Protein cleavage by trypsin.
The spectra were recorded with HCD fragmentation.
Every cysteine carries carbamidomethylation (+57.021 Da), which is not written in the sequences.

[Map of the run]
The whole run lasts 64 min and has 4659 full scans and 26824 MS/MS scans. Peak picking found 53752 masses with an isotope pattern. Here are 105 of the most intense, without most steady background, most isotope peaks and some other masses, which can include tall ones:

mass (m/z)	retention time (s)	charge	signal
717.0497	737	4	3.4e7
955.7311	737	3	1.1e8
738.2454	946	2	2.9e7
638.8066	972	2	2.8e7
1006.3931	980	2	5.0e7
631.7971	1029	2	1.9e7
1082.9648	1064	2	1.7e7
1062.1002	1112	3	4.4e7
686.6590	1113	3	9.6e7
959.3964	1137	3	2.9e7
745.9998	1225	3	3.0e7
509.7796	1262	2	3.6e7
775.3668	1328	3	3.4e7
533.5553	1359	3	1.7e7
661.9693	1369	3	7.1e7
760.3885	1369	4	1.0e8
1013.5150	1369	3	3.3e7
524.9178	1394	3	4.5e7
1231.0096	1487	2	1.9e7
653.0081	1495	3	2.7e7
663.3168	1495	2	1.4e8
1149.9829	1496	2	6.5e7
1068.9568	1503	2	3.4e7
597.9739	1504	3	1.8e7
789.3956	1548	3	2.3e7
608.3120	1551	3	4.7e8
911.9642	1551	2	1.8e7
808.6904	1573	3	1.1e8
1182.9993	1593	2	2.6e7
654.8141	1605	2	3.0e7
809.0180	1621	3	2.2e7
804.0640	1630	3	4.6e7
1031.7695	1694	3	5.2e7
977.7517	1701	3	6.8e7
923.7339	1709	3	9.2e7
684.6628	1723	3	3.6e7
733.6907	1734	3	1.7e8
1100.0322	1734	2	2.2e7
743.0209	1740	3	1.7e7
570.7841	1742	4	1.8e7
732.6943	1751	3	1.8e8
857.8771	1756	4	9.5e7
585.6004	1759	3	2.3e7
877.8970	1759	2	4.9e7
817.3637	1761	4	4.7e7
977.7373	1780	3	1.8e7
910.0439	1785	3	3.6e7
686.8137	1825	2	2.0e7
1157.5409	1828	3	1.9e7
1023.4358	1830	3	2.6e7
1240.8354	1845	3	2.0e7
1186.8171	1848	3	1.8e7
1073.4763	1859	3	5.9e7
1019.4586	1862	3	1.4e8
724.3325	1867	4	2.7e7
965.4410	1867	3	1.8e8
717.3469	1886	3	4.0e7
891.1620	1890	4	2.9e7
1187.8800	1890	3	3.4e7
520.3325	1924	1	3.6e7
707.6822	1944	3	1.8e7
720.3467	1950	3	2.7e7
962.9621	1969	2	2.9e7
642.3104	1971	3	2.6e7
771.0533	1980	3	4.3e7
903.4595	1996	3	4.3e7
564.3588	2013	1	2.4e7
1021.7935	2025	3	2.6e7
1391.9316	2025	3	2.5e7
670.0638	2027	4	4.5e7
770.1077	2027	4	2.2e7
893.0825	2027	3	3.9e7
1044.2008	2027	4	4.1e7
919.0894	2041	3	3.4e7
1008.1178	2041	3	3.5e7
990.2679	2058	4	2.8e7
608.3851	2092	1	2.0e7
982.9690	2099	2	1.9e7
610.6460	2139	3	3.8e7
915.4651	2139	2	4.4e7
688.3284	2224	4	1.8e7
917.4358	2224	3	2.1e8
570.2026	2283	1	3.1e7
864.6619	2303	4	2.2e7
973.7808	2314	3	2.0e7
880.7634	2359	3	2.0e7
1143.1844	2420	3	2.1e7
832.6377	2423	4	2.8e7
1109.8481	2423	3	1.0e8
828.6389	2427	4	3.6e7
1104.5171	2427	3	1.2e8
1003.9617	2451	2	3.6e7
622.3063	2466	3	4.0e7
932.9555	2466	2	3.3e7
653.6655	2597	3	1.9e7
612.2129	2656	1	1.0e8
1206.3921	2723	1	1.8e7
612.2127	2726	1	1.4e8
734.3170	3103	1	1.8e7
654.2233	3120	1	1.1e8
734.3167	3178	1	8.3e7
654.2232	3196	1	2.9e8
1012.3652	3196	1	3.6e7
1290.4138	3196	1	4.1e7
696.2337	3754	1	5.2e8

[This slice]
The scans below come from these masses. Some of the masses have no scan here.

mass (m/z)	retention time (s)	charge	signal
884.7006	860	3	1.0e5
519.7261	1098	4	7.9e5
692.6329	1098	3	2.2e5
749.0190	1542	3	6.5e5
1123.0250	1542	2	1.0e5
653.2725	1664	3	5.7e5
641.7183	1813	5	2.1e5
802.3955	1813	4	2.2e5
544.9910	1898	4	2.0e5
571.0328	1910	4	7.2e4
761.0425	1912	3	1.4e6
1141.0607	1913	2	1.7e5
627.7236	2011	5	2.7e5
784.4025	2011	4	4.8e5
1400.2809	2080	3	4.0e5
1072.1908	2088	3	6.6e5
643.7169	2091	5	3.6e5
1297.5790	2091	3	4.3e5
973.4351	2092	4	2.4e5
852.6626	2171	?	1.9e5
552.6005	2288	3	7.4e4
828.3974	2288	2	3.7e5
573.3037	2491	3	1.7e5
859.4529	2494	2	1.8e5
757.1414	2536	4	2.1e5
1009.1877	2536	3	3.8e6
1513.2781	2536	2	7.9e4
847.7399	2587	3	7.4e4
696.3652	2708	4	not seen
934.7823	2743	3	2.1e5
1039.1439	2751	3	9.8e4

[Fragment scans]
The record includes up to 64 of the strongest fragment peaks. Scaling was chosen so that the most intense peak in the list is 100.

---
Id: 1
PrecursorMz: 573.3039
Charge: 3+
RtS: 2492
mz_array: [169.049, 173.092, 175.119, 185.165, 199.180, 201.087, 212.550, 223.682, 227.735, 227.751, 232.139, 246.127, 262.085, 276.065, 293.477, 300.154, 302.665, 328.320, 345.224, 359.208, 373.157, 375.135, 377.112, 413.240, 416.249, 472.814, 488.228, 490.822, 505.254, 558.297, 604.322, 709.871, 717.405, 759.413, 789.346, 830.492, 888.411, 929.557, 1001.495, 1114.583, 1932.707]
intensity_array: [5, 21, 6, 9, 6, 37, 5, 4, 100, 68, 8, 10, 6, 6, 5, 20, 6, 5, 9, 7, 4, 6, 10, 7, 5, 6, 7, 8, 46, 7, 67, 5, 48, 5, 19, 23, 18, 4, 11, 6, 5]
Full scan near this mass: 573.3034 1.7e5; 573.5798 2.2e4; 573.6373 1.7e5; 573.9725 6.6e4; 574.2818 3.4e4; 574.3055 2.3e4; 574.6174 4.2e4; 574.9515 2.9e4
Assigned peaks: [(173.09, "a2"), (175.12, "y1"), (201.09, "b2"), (232.14, "y2"), (262.09, "int. TC"), (276.07, "int. CD"), (300.15, "b3"), (302.67, "y5++"), (345.22, "y3"), (359.21, "y6++"), (375.14, "int. CDV"), (377.11, "int. TCD"), (413.24, "b4"), (488.23, "y4-NH3"), (505.25, "y4"), (604.32, "y5"), (709.87, "y12++"), (717.41, "y6"), (759.41, "y13++"), (789.35, "b7"), (830.49, "y7"), (888.41, "b8"), (929.56, "y8"), (1001.50, "b9"), (1114.58, "b10")]
Best candidate: AEVITCDVLLVCIGR (0.99)

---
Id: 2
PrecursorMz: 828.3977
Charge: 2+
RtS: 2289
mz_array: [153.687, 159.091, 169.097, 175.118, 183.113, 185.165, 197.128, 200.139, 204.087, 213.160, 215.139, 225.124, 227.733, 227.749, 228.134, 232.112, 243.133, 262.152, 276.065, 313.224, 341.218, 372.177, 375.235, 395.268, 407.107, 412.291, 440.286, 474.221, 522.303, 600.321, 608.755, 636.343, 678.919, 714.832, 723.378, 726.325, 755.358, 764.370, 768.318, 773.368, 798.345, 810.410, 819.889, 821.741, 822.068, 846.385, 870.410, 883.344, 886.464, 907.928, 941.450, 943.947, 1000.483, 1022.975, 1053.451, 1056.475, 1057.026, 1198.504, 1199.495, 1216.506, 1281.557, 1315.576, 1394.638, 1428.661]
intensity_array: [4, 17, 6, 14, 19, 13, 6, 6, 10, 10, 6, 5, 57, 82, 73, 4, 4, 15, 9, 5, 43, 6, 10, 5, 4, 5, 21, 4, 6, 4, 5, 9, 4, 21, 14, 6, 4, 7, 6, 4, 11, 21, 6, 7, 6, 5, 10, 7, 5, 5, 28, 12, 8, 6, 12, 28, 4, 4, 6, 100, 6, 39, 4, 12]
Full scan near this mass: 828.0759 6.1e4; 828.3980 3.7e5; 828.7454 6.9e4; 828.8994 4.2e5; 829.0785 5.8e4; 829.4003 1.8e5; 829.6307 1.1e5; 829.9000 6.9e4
Assigned peaks: [(175.12, "y1"), (185.17, "int. VL-CO"), (200.14, "a3"), (213.16, "int. VL"), (228.13, "b3"), (262.15, "y2"), (276.07, "int. CD"), (313.22, "a4"), (341.22, "b4"), (375.24, "y3"), (407.11, "int. CDM"), (412.29, "a5"), (440.29, "b5"), (522.30, "y4"), (600.32, "b6"), (608.76, "y10++"), (636.34, "y5"), (714.83, "y12++"), (723.38, "y6"), (755.36, "y13-H2O++"), (764.37, "y13++"), (810.41, "y7"), (819.89, "precursor-NH3++"), (846.39, "b8"), (941.45, "y8"), (1056.48, "y9"), (1198.50, "y10-H2O"), (1216.51, "y10"), (1281.56, "b12"), (1315.58, "y11"), (1394.64, "b13"), (1428.66, "y12")]
Best candidate: GAVLVCDMSSNFLSR (0.99)

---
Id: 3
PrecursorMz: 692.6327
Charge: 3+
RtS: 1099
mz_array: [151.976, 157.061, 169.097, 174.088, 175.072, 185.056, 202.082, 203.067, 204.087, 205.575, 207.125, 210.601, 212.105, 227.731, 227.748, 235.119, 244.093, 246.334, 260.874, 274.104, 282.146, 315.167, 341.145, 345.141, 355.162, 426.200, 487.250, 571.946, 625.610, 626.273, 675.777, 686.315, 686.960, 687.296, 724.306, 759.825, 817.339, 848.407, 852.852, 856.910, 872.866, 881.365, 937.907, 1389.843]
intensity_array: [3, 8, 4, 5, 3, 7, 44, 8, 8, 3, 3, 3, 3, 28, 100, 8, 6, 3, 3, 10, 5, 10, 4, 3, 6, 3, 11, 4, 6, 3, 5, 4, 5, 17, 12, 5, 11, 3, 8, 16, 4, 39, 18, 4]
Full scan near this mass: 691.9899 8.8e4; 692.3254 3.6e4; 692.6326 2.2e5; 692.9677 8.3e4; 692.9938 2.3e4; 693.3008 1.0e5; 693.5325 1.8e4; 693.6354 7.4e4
Assigned peaks: [(169.10, "int. AP"), (174.09, "a2"), (185.06, "b2-NH3"), (202.08, "b2"), (207.13, "int. PH-CO"), (212.11, "int. PN"), (235.12, "int. PH"), (244.09, "int. QN[Deamidated]"), (315.17, "b3"), (341.15, "int. PNE"), (355.16, "b4-NH3"), (426.20, "b5-NH3"), (487.25, "y4"), (625.61, "y17+++"), (675.78, "y11++"), (686.96, "precursor-NH3+++"), (724.31, "y12++"), (759.83, "y13++"), (817.34, "y14++"), (852.85, "y15++"), (881.37, "y16++"), (937.91, "y17++")]
Best candidate: SNLGADAPHQN[Deamidated]GECHPNEK (0.85); something unlisted (0.15)

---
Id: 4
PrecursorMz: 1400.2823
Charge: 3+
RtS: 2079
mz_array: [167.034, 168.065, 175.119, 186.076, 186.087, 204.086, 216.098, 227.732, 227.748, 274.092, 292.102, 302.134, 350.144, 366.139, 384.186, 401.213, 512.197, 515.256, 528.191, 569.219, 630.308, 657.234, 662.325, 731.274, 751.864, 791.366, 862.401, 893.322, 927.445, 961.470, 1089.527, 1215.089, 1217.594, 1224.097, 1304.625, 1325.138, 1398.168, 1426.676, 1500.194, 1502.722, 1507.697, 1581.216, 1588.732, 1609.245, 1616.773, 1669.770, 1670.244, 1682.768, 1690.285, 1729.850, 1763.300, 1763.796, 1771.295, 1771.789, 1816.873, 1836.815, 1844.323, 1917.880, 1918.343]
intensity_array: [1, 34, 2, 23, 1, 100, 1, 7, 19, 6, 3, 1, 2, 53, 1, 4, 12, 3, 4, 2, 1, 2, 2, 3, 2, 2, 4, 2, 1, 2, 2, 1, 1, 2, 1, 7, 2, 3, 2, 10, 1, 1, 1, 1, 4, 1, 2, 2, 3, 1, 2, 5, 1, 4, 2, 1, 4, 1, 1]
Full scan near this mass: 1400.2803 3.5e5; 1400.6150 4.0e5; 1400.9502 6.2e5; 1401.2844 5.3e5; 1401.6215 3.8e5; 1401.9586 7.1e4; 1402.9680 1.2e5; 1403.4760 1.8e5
Assigned peaks: [(168.07, "HexNAc-2H2O oxonium"), (175.12, "y1"), (186.08, "HexNAc-H2O oxonium"), (204.09, "HexNAc oxonium"), (216.10, "int. NT"), (302.13, "b3"), (366.14, "HexHexNAc oxonium"), (384.19, "y3-NH3"), (401.21, "y3"), (512.20, "HexHexNAcFuc oxonium"), (515.26, "y4"), (528.19, "Hex2HexNAc oxonium"), (630.31, "b6"), (662.33, "y5"), (751.86, "y13++"), (791.37, "y6"), (862.40, "y7"), (927.45, "b9-NH3"), (961.47, "y8"), (1089.53, "y9"), (1217.59, "y10"), (1304.63, "y11"), (1325.14, "Y1++"), (1398.17, "Y1+Fuc++"), (1426.68, "Y2++"), (1502.72, "y13"), (1507.70, "Y3++"), (1588.73, "Y4++"), (1616.77, "y14"), (1729.85, "y15"), (1816.87, "y16")]
Best candidate: SDVLNTSLNPTSQQVAEFNPER carrying about 1753 Da of N-glycan of unsettled composition (0.90)

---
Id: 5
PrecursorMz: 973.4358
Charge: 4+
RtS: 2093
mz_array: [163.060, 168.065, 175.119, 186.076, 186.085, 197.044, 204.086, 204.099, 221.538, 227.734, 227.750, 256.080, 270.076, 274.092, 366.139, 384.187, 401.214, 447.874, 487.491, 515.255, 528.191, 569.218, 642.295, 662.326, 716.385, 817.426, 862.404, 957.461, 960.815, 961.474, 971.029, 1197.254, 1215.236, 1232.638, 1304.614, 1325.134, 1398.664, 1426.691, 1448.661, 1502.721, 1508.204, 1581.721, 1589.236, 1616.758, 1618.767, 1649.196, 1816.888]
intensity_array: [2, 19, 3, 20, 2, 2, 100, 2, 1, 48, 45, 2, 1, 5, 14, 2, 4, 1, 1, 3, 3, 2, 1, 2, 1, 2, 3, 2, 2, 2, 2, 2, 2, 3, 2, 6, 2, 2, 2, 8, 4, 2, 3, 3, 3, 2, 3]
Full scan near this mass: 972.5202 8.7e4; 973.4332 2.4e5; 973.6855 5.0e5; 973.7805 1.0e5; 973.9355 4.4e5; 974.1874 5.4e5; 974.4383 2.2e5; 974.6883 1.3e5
Assigned peaks: [(168.07, "HexNAc-2H2O oxonium"), (175.12, "y1"), (186.08, "HexNAc-H2O oxonium"), (204.09, "HexNAc oxonium"), (366.14, "HexHexNAc oxonium"), (384.19, "y3-NH3"), (401.21, "y3"), (515.26, "y4"), (528.19, "Hex2HexNAc oxonium"), (662.33, "y5"), (862.40, "y7"), (961.47, "y8"), (1304.61, "y11"), (1325.13, "Y1++"), (1426.69, "Y2++"), (1502.72, "y13"), (1616.76, "y14"), (1816.89, "y16")]
Best candidate: SDVLNTSLNPTSQQVAEFNPER plus an N-glycan near 1445 Da; its composition is open (0.90)

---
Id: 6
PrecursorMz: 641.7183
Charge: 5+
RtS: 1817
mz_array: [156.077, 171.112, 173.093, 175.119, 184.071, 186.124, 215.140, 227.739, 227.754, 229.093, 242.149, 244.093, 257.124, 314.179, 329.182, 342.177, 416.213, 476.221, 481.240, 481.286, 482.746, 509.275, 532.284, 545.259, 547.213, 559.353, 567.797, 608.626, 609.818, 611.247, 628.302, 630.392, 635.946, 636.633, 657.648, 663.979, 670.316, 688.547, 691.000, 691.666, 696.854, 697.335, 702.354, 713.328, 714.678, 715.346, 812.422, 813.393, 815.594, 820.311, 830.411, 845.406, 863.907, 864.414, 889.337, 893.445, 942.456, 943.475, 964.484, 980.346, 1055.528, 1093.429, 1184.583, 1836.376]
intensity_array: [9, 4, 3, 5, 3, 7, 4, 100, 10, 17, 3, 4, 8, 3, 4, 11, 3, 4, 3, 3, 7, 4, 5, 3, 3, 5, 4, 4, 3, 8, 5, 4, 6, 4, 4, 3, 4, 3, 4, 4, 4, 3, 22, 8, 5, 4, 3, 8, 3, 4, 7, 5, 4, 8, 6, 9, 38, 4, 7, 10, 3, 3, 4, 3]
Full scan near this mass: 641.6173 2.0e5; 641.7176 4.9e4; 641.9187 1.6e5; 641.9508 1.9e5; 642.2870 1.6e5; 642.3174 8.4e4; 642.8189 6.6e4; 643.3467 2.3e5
Assigned peaks: [(175.12, "y1"), (482.75, "b9++"), (532.28, "b10++"), (567.80, "b11++"), (628.30, "y18+++"), (691.00, "y20+++"), (713.33, "y13++"), (714.68, "y21+++"), (863.91, "y16++"), (893.45, "b8"), (964.48, "b9")]
Best candidate: RPQPVAEDAVATSGVSTLSSTVSHDSQNAHR (0.90)

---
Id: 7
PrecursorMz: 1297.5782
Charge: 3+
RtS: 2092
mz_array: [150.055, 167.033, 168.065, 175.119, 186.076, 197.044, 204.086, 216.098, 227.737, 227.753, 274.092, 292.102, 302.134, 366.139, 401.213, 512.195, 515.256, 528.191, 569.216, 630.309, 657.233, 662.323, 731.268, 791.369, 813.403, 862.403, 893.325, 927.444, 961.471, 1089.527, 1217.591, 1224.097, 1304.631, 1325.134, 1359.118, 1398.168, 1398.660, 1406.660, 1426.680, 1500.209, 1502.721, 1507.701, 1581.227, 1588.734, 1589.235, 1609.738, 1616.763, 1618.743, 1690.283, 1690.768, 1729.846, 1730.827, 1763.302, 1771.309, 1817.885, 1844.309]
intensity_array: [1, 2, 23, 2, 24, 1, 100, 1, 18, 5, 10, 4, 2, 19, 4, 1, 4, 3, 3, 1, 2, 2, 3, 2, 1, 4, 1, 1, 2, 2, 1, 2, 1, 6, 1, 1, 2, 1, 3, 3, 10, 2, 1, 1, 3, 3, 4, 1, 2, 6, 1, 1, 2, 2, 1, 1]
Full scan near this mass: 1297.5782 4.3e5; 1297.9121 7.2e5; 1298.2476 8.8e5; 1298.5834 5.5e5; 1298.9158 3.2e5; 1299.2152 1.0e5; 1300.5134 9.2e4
Assigned peaks: [(168.07, "HexNAc-2H2O oxonium"), (175.12, "y1"), (186.08, "HexNAc-H2O oxonium"), (204.09, "HexNAc oxonium"), (216.10, "int. NT"), (302.13, "b3"), (366.14, "HexHexNAc oxonium"), (401.21, "y3"), (512.20, "HexHexNAcFuc oxonium"), (515.26, "y4"), (528.19, "Hex2HexNAc oxonium"), (630.31, "b6"), (662.32, "y5"), (791.37, "y6"), (813.40, "b8-NH3"), (862.40, "y7"), (927.44, "b9-NH3"), (961.47, "y8"), (1089.53, "y9"), (1217.59, "y10"), (1304.63, "y11"), (1325.13, "Y1++"), (1398.17, "Y1+Fuc++"), (1398.66, "Y1+Fuc++ isotope"), (1426.68, "Y2++"), (1502.72, "y13"), (1507.70, "Y3++"), (1588.73, "Y4++"), (1589.24, "Y4++ isotope"), (1616.76, "y14"), (1729.85, "y15")]
Best candidate: SDVLNTSLNPTSQQVAEFNPER carrying about 1445 Da of N-glycan of unsettled composition (0.90)

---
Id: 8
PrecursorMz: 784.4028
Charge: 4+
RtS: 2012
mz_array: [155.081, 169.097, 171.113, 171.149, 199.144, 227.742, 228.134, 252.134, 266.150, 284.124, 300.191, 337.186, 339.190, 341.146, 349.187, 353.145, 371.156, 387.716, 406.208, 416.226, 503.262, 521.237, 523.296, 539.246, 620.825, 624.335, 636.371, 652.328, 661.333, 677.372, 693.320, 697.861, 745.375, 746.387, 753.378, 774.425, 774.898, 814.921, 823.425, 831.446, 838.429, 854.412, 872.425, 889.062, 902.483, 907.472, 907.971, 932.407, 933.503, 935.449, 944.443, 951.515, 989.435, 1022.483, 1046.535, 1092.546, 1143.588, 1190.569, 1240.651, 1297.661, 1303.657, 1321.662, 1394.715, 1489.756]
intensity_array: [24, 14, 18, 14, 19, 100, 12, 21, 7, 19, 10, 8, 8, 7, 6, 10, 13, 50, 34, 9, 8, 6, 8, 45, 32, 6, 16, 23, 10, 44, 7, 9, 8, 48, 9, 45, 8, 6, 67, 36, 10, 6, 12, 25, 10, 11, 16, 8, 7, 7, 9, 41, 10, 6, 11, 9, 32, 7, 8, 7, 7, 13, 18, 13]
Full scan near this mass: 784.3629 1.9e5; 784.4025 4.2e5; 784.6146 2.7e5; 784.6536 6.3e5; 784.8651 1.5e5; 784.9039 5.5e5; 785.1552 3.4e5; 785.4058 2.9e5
Assigned peaks: [(155.08, "int. PG"), (169.10, "int. PA"), (171.15, "a2"), (199.14, "b2"), (252.13, "int. PGP"), (266.15, "int. PPA"), (284.12, "int. PAD"), (300.19, "b3"), (337.19, "int. PPAA"), (339.19, "y7++"), (349.19, "int. PGPP"), (371.16, "int. PADS"), (387.72, "y8++"), (406.21, "int. PGPPG"), (416.23, "y9++"), (503.26, "int. PGPPGP"), (523.30, "y5"), (539.25, "int. PPAASD"), (620.83, "y14++"), (636.37, "b7"), (677.37, "y7"), (697.86, "y16++"), (746.39, "y17++"), (774.43, "y8"), (774.90, "y18++"), (823.43, "y19++"), (831.45, "y9"), (838.43, "b9"), (902.48, "y10"), (907.47, "y21++"), (907.97, "y21++ isotope"), (933.50, "b10-H2O"), (951.52, "b10"), (1046.54, "y12"), (1092.55, "y25++"), (1143.59, "y13"), (1240.65, "y14"), (1297.66, "y15"), (1303.66, "b14-H2O"), (1321.66, "b14"), (1394.72, "y16"), (1489.76, "b16")]
Best candidate: VVTPPAASDIPADSPAPGPPGPPGSAGPPGPPGPR (0.99)

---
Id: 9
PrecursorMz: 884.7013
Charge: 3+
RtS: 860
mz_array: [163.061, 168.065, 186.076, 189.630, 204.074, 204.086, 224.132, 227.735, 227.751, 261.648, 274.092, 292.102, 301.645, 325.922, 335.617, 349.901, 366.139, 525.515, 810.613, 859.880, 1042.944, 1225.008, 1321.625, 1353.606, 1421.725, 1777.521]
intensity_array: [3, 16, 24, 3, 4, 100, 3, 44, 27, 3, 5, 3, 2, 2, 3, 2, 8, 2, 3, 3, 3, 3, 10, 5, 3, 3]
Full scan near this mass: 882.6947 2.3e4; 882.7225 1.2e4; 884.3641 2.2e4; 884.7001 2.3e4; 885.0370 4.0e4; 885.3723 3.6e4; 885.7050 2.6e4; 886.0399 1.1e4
Assigned peaks: -
Best candidate: unidentified

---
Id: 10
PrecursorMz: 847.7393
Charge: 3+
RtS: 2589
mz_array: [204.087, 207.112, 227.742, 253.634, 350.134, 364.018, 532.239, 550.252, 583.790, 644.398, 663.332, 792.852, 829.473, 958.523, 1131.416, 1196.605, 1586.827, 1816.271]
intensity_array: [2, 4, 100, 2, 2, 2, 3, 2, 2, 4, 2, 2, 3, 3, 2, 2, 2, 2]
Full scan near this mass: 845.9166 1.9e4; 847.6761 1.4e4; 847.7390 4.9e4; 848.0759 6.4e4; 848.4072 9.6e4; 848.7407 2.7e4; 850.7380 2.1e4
Assigned peaks: [(207.11, "a2"), (350.13, "b3"), (532.24, "b5-H2O"), (550.25, "b5"), (644.40, "y6"), (663.33, "b6"), (829.47, "y8"), (958.52, "y9")]
Best candidate: SFDSLISSNCTEELENAGVEVLK (0.90)

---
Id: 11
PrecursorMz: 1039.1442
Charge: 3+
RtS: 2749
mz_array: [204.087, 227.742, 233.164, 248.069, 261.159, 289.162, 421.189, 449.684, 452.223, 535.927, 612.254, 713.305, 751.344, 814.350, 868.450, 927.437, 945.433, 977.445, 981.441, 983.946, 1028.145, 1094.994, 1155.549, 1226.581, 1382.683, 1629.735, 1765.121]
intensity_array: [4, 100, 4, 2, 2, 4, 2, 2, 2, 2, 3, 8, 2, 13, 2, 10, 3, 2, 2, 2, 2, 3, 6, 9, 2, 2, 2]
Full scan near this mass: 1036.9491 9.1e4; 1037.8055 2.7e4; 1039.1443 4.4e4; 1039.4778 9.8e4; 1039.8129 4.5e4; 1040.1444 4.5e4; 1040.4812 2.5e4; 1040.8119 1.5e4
Assigned peaks: [(233.16, "a2"), (261.16, "b2"), (289.16, "y3"), (421.19, "b3"), (452.22, "y4"), (612.25, "y5"), (713.31, "y6"), (751.34, "b7"), (814.35, "y7"), (927.44, "y8"), (1155.55, "y10"), (1226.58, "y11"), (1382.68, "y13"), (1629.74, "y15")]
Best candidate: LFCSGSVSSATFLESCGVADLITTCYGGR (0.90)

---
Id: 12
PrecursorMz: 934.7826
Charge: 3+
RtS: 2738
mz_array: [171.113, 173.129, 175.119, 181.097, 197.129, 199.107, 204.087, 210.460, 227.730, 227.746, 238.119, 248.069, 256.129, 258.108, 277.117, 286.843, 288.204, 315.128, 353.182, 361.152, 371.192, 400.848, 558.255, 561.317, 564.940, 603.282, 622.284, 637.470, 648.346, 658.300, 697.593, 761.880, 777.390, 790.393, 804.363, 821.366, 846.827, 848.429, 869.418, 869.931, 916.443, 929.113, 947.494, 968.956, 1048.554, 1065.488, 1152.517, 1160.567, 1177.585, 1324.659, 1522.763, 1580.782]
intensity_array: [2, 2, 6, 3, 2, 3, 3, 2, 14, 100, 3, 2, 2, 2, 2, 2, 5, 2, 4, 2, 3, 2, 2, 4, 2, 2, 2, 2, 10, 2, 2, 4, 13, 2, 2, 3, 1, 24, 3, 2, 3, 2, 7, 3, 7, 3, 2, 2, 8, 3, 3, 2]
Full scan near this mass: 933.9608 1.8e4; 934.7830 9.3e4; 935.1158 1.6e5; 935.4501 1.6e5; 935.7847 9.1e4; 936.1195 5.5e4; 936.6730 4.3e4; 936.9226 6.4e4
Assigned peaks: [(171.11, "int. VA"), (175.12, "y1"), (181.10, "int. PT-H2O"), (199.11, "int. PT"), (238.12, "int. GPT-H2O"), (248.07, "int. SC"), (256.13, "int. GPT"), (258.11, "int. QE"), (277.12, "int. FE"), (288.20, "y2"), (315.13, "int. QEG"), (353.18, "b3-H2O"), (361.15, "int. SCL"), (371.19, "b3"), (561.32, "y4"), (648.35, "y5"), (658.30, "b6"), (761.88, "y13++"), (777.39, "y6"), (790.39, "y14++"), (821.37, "b7"), (848.43, "y7"), (869.42, "y16++"), (916.44, "b8-H2O"), (929.11, "precursor-NH3+++"), (947.49, "y8"), (1048.55, "y9"), (1065.49, "b9"), (1152.52, "b10"), (1160.57, "y10-NH3"), (1177.59, "y10"), (1324.66, "y11"), (1522.76, "y13")]
Best candidate: ELQEGTYIMSAGPTFETVAESCLLR (0.99)

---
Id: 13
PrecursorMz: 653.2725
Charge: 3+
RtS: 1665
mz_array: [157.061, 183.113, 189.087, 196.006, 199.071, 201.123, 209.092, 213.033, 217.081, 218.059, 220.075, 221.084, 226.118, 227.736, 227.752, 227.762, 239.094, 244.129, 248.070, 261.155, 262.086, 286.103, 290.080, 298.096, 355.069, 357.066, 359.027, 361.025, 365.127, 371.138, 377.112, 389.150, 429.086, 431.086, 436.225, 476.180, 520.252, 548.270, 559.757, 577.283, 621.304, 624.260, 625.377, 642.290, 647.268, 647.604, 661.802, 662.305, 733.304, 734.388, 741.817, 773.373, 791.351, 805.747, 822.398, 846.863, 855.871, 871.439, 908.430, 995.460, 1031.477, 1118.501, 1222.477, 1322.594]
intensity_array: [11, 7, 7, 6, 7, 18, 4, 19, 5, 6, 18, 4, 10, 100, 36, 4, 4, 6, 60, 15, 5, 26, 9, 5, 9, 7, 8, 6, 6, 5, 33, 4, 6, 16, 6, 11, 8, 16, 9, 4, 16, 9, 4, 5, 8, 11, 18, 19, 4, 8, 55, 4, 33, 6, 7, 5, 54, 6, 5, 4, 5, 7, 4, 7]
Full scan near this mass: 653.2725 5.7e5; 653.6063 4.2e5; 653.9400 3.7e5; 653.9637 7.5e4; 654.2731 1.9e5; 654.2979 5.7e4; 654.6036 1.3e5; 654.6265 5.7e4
Assigned peaks: [(218.06, "int. CG"), (220.08, "a2"), (244.13, "y2-NH3"), (248.07, "b2"), (261.16, "y2"), (262.09, "int. TC"), (290.08, "int. CE"), (298.10, "int. CH"), (365.13, "int. CGF"), (371.14, "int. CEV-H2O"), (377.11, "b3"), (389.15, "int. CEV"), (436.23, "y7++"), (476.18, "b4"), (520.25, "y4"), (559.76, "y9++"), (621.30, "y5"), (624.26, "y15+++"), (647.27, "precursor-H2O+++"), (647.60, "precursor-H2O+++ isotope"), (661.80, "y11++"), (662.31, "y11++ isotope"), (733.30, "y12-NH3++"), (734.39, "y6"), (741.82, "y12++"), (791.35, "y13++"), (846.86, "y14-H2O++"), (855.87, "y14++"), (871.44, "y7"), (1031.48, "y8"), (1118.50, "y9"), (1322.59, "y11")]
Best candidate: SCEVCGFSCHITCVNK (0.99)

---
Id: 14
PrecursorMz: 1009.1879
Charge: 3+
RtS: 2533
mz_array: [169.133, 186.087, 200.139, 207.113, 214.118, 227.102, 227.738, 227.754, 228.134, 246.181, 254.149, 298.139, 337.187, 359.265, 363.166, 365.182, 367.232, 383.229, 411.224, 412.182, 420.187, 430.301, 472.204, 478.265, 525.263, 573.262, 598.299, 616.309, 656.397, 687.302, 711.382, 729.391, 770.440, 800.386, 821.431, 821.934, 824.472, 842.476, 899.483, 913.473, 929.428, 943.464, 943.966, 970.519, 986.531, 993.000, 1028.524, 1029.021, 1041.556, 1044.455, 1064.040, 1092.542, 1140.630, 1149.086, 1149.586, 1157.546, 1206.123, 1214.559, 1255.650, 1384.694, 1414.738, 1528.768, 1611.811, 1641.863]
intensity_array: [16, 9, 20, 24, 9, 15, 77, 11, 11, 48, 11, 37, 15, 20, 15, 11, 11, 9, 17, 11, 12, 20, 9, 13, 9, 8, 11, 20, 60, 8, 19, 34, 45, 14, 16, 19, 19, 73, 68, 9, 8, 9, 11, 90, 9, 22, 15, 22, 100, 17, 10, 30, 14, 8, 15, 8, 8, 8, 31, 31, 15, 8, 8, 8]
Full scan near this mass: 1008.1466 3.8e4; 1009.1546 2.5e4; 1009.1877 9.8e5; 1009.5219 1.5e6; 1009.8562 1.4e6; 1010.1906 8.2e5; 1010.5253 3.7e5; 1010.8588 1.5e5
Assigned peaks: [(186.09, "int. QG"), (200.14, "int. NI-CO"), (207.11, "a2"), (214.12, "int. VN"), (227.10, "int. PE"), (228.13, "int. NI"), (246.18, "y2"), (254.15, "int. GPV"), (298.14, "int. PEA"), (359.27, "y3"), (363.17, "b3"), (367.23, "int. GPVL"), (411.22, "int. PEAI"), (412.18, "int. AENP"), (420.19, "b4"), (430.30, "y4"), (472.20, "int. NIED"), (598.30, "b6-H2O"), (616.31, "b6"), (656.40, "y6"), (711.38, "b7-H2O"), (729.39, "b7"), (770.44, "y7"), (824.47, "b8-H2O"), (842.48, "b8"), (970.52, "y9"), (986.53, "b10"), (1041.56, "y10"), (1064.04, "y21++"), (1092.54, "y22++"), (1140.63, "y11"), (1149.09, "y23++"), (1149.59, "y23++ isotope"), (1255.65, "y12"), (1384.69, "y13"), (1414.74, "b15"), (1528.77, "b16"), (1611.81, "y15"), (1641.86, "b17")]
Best candidate: SFQGPVLIGSSQGGVNIEDVAAENPEAIVK (0.99)

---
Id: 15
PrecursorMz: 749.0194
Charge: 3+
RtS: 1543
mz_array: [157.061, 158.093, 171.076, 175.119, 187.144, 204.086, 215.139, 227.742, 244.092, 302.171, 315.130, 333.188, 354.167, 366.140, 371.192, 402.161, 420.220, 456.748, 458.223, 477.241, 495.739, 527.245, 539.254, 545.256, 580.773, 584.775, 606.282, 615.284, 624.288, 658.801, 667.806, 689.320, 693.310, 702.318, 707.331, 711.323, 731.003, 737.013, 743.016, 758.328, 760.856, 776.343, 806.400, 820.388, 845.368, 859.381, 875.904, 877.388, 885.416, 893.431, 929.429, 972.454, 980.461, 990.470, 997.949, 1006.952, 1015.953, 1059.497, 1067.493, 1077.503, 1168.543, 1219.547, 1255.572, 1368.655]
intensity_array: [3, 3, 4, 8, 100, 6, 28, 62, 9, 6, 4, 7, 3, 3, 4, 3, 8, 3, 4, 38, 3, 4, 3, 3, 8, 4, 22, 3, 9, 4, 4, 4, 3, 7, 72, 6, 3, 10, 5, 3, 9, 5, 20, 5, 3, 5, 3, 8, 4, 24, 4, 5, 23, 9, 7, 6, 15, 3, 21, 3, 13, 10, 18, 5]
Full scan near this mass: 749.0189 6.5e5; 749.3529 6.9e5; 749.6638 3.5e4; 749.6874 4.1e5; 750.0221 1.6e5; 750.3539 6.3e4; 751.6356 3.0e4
Assigned peaks: [(158.09, "y1-NH3"), (175.12, "y1"), (187.14, "a2"), (215.14, "b2"), (244.09, "int. DQ"), (302.17, "b3"), (315.13, "int. ADQ"), (333.19, "y3"), (354.17, "y7++"), (371.19, "b4-H2O"), (402.16, "int. SADQ"), (420.22, "y4"), (458.22, "b5-H2O"), (477.24, "y5"), (545.26, "b6-H2O"), (584.78, "y12++"), (606.28, "y6"), (689.32, "y7-H2O"), (707.33, "y7"), (743.02, "precursor-H2O+++"), (806.40, "y8"), (859.38, "b9-H2O"), (877.39, "b9"), (885.42, "y18++"), (893.43, "y9"), (980.46, "y10"), (990.47, "b10"), (1006.95, "y21-H2O++"), (1015.95, "y21++"), (1059.50, "b11-H2O"), (1067.49, "y11"), (1077.50, "b11"), (1168.54, "y12"), (1255.57, "y13"), (1368.66, "y14")]
Best candidate: TISSSSADQLSTSSSVTEGSGTR (0.99)

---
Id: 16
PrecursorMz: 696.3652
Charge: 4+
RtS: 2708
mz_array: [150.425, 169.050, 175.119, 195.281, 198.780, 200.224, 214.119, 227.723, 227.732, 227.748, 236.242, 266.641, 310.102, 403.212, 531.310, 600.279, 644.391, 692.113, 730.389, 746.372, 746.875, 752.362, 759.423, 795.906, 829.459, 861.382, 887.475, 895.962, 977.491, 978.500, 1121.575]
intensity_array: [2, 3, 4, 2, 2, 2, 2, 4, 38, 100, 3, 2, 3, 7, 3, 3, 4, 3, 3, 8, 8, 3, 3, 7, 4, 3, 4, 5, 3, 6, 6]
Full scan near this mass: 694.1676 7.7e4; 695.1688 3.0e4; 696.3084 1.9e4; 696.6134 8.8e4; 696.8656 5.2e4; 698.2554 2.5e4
Assigned peaks: [(175.12, "y1"), (403.21, "y3"), (531.31, "y4"), (600.28, "b6-NH3"), (644.39, "y5"), (692.11, "precursor-NH3++++"), (730.39, "b7"), (746.37, "y12++"), (746.88, "y12++ isotope"), (759.42, "y6"), (795.91, "y13++"), (829.46, "b8"), (887.48, "y7"), (895.96, "y15++"), (977.49, "y16++"), (1121.58, "y9")]
Best candidate: NGQGFILVYSLVNQQSFQDIKPMR (0.99)

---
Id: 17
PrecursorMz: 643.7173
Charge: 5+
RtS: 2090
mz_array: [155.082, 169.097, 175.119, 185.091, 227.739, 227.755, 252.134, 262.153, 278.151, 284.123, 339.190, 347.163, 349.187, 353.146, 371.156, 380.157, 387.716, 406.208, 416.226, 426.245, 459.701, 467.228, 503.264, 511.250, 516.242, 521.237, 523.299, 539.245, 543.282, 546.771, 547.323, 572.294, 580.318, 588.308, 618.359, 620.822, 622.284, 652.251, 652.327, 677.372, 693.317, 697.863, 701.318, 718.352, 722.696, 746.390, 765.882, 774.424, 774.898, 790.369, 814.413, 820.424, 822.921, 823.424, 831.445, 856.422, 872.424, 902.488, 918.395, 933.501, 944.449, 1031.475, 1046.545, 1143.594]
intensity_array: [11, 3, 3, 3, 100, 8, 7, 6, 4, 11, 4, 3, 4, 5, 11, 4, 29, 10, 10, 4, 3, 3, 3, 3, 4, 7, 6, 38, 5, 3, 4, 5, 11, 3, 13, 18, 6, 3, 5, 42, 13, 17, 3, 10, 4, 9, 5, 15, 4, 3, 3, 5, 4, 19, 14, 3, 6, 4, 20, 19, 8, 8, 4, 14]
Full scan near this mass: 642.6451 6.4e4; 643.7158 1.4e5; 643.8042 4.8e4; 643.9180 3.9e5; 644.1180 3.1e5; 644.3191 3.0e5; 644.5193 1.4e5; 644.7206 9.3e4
Against scan 8, the neutral mass is about 79.97 Da heavier. The peaks in common include that scan's y10, y12, y13, y14++, y16++, y17++, y18++ and y19++. Shifted by that mass: scan 8's b3 to 380.16, b9 to 918.40, b10 to 1031.48.
Assigned peaks: [(155.08, "int. PG"), (169.10, "int. PA"), (175.12, "y1"), (185.09, "int. SP"), (252.13, "int. PGP"), (262.15, "y5++"), (284.12, "int. PAD"), (339.19, "y7++"), (349.19, "int. PGPP"), (371.16, "int. PADS"), (380.16, "b3"), (387.72, "y8++"), (406.21, "int. PGPPG"), (416.23, "y9++"), (426.25, "y4"), (467.23, "int. PPGSAG"), (503.26, "int. PGPPGP"), (523.30, "y5"), (539.25, "int. PPAASD"), (547.32, "b6-H3PO4"), (572.29, "y13++"), (580.32, "y6"), (618.36, "b7-H3PO4"), (620.82, "y14++"), (677.37, "y7"), (697.86, "y16++"), (746.39, "y17++"), (774.42, "y8"), (774.90, "y18++"), (814.41, "y9-NH3"), (820.42, "b9-H3PO4"), (823.42, "y19++"), (831.45, "y9"), (902.49, "y10"), (918.40, "b9"), (933.50, "b10-H3PO4"), (1031.48, "b10"), (1046.55, "y12"), (1143.59, "y13")]
Best candidate: VVT[Phospho]PPAASDIPADSPAPGPPGPPGSAGPPGPPGPR (0.90)

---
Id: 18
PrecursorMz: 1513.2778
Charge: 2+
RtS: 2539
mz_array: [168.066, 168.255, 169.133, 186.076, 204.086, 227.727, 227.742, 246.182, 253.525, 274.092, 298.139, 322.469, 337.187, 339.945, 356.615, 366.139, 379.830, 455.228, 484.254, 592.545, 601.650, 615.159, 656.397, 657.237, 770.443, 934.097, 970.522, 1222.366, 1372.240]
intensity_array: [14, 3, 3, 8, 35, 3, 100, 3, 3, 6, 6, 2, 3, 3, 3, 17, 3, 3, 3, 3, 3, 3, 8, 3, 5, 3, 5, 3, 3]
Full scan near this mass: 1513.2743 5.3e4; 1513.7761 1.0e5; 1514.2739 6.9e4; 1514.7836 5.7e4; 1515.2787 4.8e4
The same neutral mass as scan 14, at another charge and at about the same time. The peaks in common include that scan's y2, y6, y7 and y9.
Assigned peaks: [(246.18, "y2"), (656.40, "y6"), (770.44, "y7"), (970.52, "y9")]
Best candidate: SFQGPVLIGSSQGGVNIEDVAAENPEAIVK (0.60); something unlisted (0.40)

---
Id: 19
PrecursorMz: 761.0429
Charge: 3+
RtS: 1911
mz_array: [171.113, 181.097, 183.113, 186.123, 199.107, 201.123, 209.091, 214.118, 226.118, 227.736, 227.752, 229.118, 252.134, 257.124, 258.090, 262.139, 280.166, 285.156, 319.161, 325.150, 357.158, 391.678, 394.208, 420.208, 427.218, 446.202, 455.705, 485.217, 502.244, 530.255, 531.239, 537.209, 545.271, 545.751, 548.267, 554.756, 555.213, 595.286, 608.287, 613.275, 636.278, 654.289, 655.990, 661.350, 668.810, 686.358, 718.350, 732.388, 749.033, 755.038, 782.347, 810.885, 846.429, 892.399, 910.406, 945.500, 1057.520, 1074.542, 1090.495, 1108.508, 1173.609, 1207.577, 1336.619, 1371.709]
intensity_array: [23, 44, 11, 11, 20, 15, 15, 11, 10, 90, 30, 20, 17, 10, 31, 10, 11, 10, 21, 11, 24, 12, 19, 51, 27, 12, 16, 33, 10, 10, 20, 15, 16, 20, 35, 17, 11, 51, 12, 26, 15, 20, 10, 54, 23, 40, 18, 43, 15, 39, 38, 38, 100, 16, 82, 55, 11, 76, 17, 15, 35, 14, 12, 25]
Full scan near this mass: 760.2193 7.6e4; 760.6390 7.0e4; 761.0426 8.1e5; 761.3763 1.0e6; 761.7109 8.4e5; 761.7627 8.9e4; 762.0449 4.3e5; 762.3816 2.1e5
Assigned peaks: [(183.11, "int. TV-H2O"), (186.12, "int. VN-CO"), (199.11, "a2"), (201.12, "int. TV"), (209.09, "b2-H2O"), (214.12, "int. VN"), (226.12, "int. QP"), (229.12, "int. VE"), (257.12, "int. QQ"), (258.09, "int. PC"), (262.14, "y2"), (285.16, "int. VNA"), (319.16, "y3"), (357.16, "int. PCV"), (420.21, "y4"), (427.22, "int. PTVE"), (485.22, "int. PCVQ"), (530.26, "y5-H2O"), (531.24, "y5-NH3"), (537.21, "b5-H2O"), (548.27, "y5"), (613.28, "int. PCVQQ"), (636.28, "b6-H2O"), (654.29, "b6"), (661.35, "y6"), (686.36, "y13++"), (732.39, "y7"), (755.04, "precursor-H2O+++"), (782.35, "b7"), (846.43, "y8"), (892.40, "b8-H2O"), (910.41, "b8"), (945.50, "y9"), (1057.52, "y10-NH3"), (1074.54, "y10"), (1090.50, "b10-H2O"), (1108.51, "b10"), (1173.61, "y11"), (1207.58, "b11"), (1336.62, "b12"), (1371.71, "y13")]
Best candidate: EPAPCVQQPTVEVNALQTGDK (0.98)

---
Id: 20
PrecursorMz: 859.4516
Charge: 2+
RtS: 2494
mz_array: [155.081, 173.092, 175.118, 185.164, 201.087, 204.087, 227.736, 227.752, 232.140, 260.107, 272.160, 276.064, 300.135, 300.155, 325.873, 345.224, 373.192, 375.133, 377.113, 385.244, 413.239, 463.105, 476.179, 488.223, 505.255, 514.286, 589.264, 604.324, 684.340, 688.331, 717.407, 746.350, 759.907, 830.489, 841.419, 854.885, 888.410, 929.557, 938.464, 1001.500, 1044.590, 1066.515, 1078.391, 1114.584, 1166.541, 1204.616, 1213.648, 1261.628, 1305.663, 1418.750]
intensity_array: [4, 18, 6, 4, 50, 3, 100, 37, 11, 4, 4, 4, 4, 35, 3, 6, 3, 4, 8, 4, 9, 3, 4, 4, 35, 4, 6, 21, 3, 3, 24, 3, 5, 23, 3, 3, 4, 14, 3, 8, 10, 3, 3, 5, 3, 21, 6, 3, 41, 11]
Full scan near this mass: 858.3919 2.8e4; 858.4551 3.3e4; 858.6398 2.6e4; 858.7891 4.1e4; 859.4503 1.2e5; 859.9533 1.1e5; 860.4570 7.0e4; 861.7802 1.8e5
The same neutral mass as scan 1, in a different charge state and at about the same time. The peaks in common include scan 1's y1, y2, y3, y4, y5, y6, y7 and y8.
Assigned peaks: [(173.09, "a2"), (175.12, "y1"), (201.09, "b2"), (232.14, "y2"), (260.11, "int. VC"), (272.16, "a3"), (276.06, "int. CD"), (300.16, "b3"), (345.22, "y3"), (373.19, "int. LVC"), (375.13, "int. CDV"), (377.11, "int. TCD"), (385.24, "a4"), (413.24, "b4"), (476.18, "int. TCDV"), (488.22, "y4-NH3"), (505.26, "y4"), (514.29, "b5"), (604.32, "y5"), (717.41, "y6"), (830.49, "y7"), (888.41, "b8"), (929.56, "y8"), (1001.50, "b9"), (1044.59, "y9"), (1114.58, "b10"), (1204.62, "y10"), (1213.65, "b11"), (1305.66, "y11"), (1418.75, "y12")]
Best candidate: AEVITCDVLLVCIGR (0.99)

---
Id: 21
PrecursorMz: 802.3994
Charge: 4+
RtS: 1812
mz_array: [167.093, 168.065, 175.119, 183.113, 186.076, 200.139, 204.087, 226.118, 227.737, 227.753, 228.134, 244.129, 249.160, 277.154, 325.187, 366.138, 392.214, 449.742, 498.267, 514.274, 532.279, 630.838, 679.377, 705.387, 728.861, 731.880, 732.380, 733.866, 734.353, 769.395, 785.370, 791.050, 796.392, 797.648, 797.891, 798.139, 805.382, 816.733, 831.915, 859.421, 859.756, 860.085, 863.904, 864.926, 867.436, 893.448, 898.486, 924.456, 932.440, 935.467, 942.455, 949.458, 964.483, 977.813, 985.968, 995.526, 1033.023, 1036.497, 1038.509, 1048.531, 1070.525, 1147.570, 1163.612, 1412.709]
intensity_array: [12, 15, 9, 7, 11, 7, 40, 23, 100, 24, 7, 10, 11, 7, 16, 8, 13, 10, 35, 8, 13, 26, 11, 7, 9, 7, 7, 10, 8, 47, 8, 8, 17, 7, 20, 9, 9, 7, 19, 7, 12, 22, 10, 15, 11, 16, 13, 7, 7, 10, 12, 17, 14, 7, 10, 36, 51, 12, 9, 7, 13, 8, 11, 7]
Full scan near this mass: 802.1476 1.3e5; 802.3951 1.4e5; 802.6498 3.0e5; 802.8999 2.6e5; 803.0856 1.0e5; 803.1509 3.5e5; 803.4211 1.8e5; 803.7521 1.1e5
Assigned peaks: [(175.12, "y1"), (325.19, "b6++"), (532.28, "b10++"), (797.65, "precursor-NH3++++"), (863.90, "y16++"), (893.45, "b8"), (964.48, "b9"), (1147.57, "y23-H2O++")]
Best candidate: RPQPVAEDAVATSGVSTLSSTVSHDSQNAHR picked at isotope +2 (0.60); something unlisted (0.40)

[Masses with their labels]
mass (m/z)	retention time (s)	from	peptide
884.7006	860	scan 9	not assigned
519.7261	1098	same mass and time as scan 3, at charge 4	SNLGADAPHQN[Deamidated]GECHPNEK
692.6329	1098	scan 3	SNLGADAPHQN[Deamidated]GECHPNEK
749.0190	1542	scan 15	TISSSSADQLSTSSSVTEGSGTR
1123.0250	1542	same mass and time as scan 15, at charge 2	TISSSSADQLSTSSSVTEGSGTR
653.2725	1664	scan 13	SCEVCGFSCHITCVNK
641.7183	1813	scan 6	RPQPVAEDAVATSGVSTLSSTVSHDSQNAHR
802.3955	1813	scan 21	RPQPVAEDAVATSGVSTLSSTVSHDSQNAHR picked at isotope +2 (uncertain)
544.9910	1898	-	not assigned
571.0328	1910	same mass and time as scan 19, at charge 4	EPAPCVQQPTVEVNALQTGDK
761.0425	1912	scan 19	EPAPCVQQPTVEVNALQTGDK
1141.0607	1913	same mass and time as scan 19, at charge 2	EPAPCVQQPTVEVNALQTGDK
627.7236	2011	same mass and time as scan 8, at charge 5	VVTPPAASDIPADSPAPGPPGPPGSAGPPGPPGPR
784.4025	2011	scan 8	VVTPPAASDIPADSPAPGPPGPPGSAGPPGPPGPR
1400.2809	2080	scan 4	SDVLNTSLNPTSQQVAEFNPER carrying about 1753 Da of N-glycan of unsettled composition
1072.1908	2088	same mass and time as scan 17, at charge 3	VVT[Phospho]PPAASDIPADSPAPGPPGPPGSAGPPGPPGPR
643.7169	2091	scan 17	VVT[Phospho]PPAASDIPADSPAPGPPGPPGSAGPPGPPGPR
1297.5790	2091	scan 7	SDVLNTSLNPTSQQVAEFNPER carrying about 1445 Da of N-glycan of unsettled composition
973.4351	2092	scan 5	SDVLNTSLNPTSQQVAEFNPER carrying about 1445 Da of N-glycan of unsettled composition
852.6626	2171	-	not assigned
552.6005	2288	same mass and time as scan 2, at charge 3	GAVLVCDMSSNFLSR
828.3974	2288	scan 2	GAVLVCDMSSNFLSR
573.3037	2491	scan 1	AEVITCDVLLVCIGR
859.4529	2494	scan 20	AEVITCDVLLVCIGR
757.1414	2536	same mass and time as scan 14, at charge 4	SFQGPVLIGSSQGGVNIEDVAAENPEAIVK
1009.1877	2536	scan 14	SFQGPVLIGSSQGGVNIEDVAAENPEAIVK
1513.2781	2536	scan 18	SFQGPVLIGSSQGGVNIEDVAAENPEAIVK (uncertain)
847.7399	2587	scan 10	SFDSLISSNCTEELENAGVEVLK
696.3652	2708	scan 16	NGQGFILVYSLVNQQSFQDIKPMR
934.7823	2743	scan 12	ELQEGTYIMSAGPTFETVAESCLLR
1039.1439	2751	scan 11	LFCSGSVSSATFLESCGVADLITTCYGGR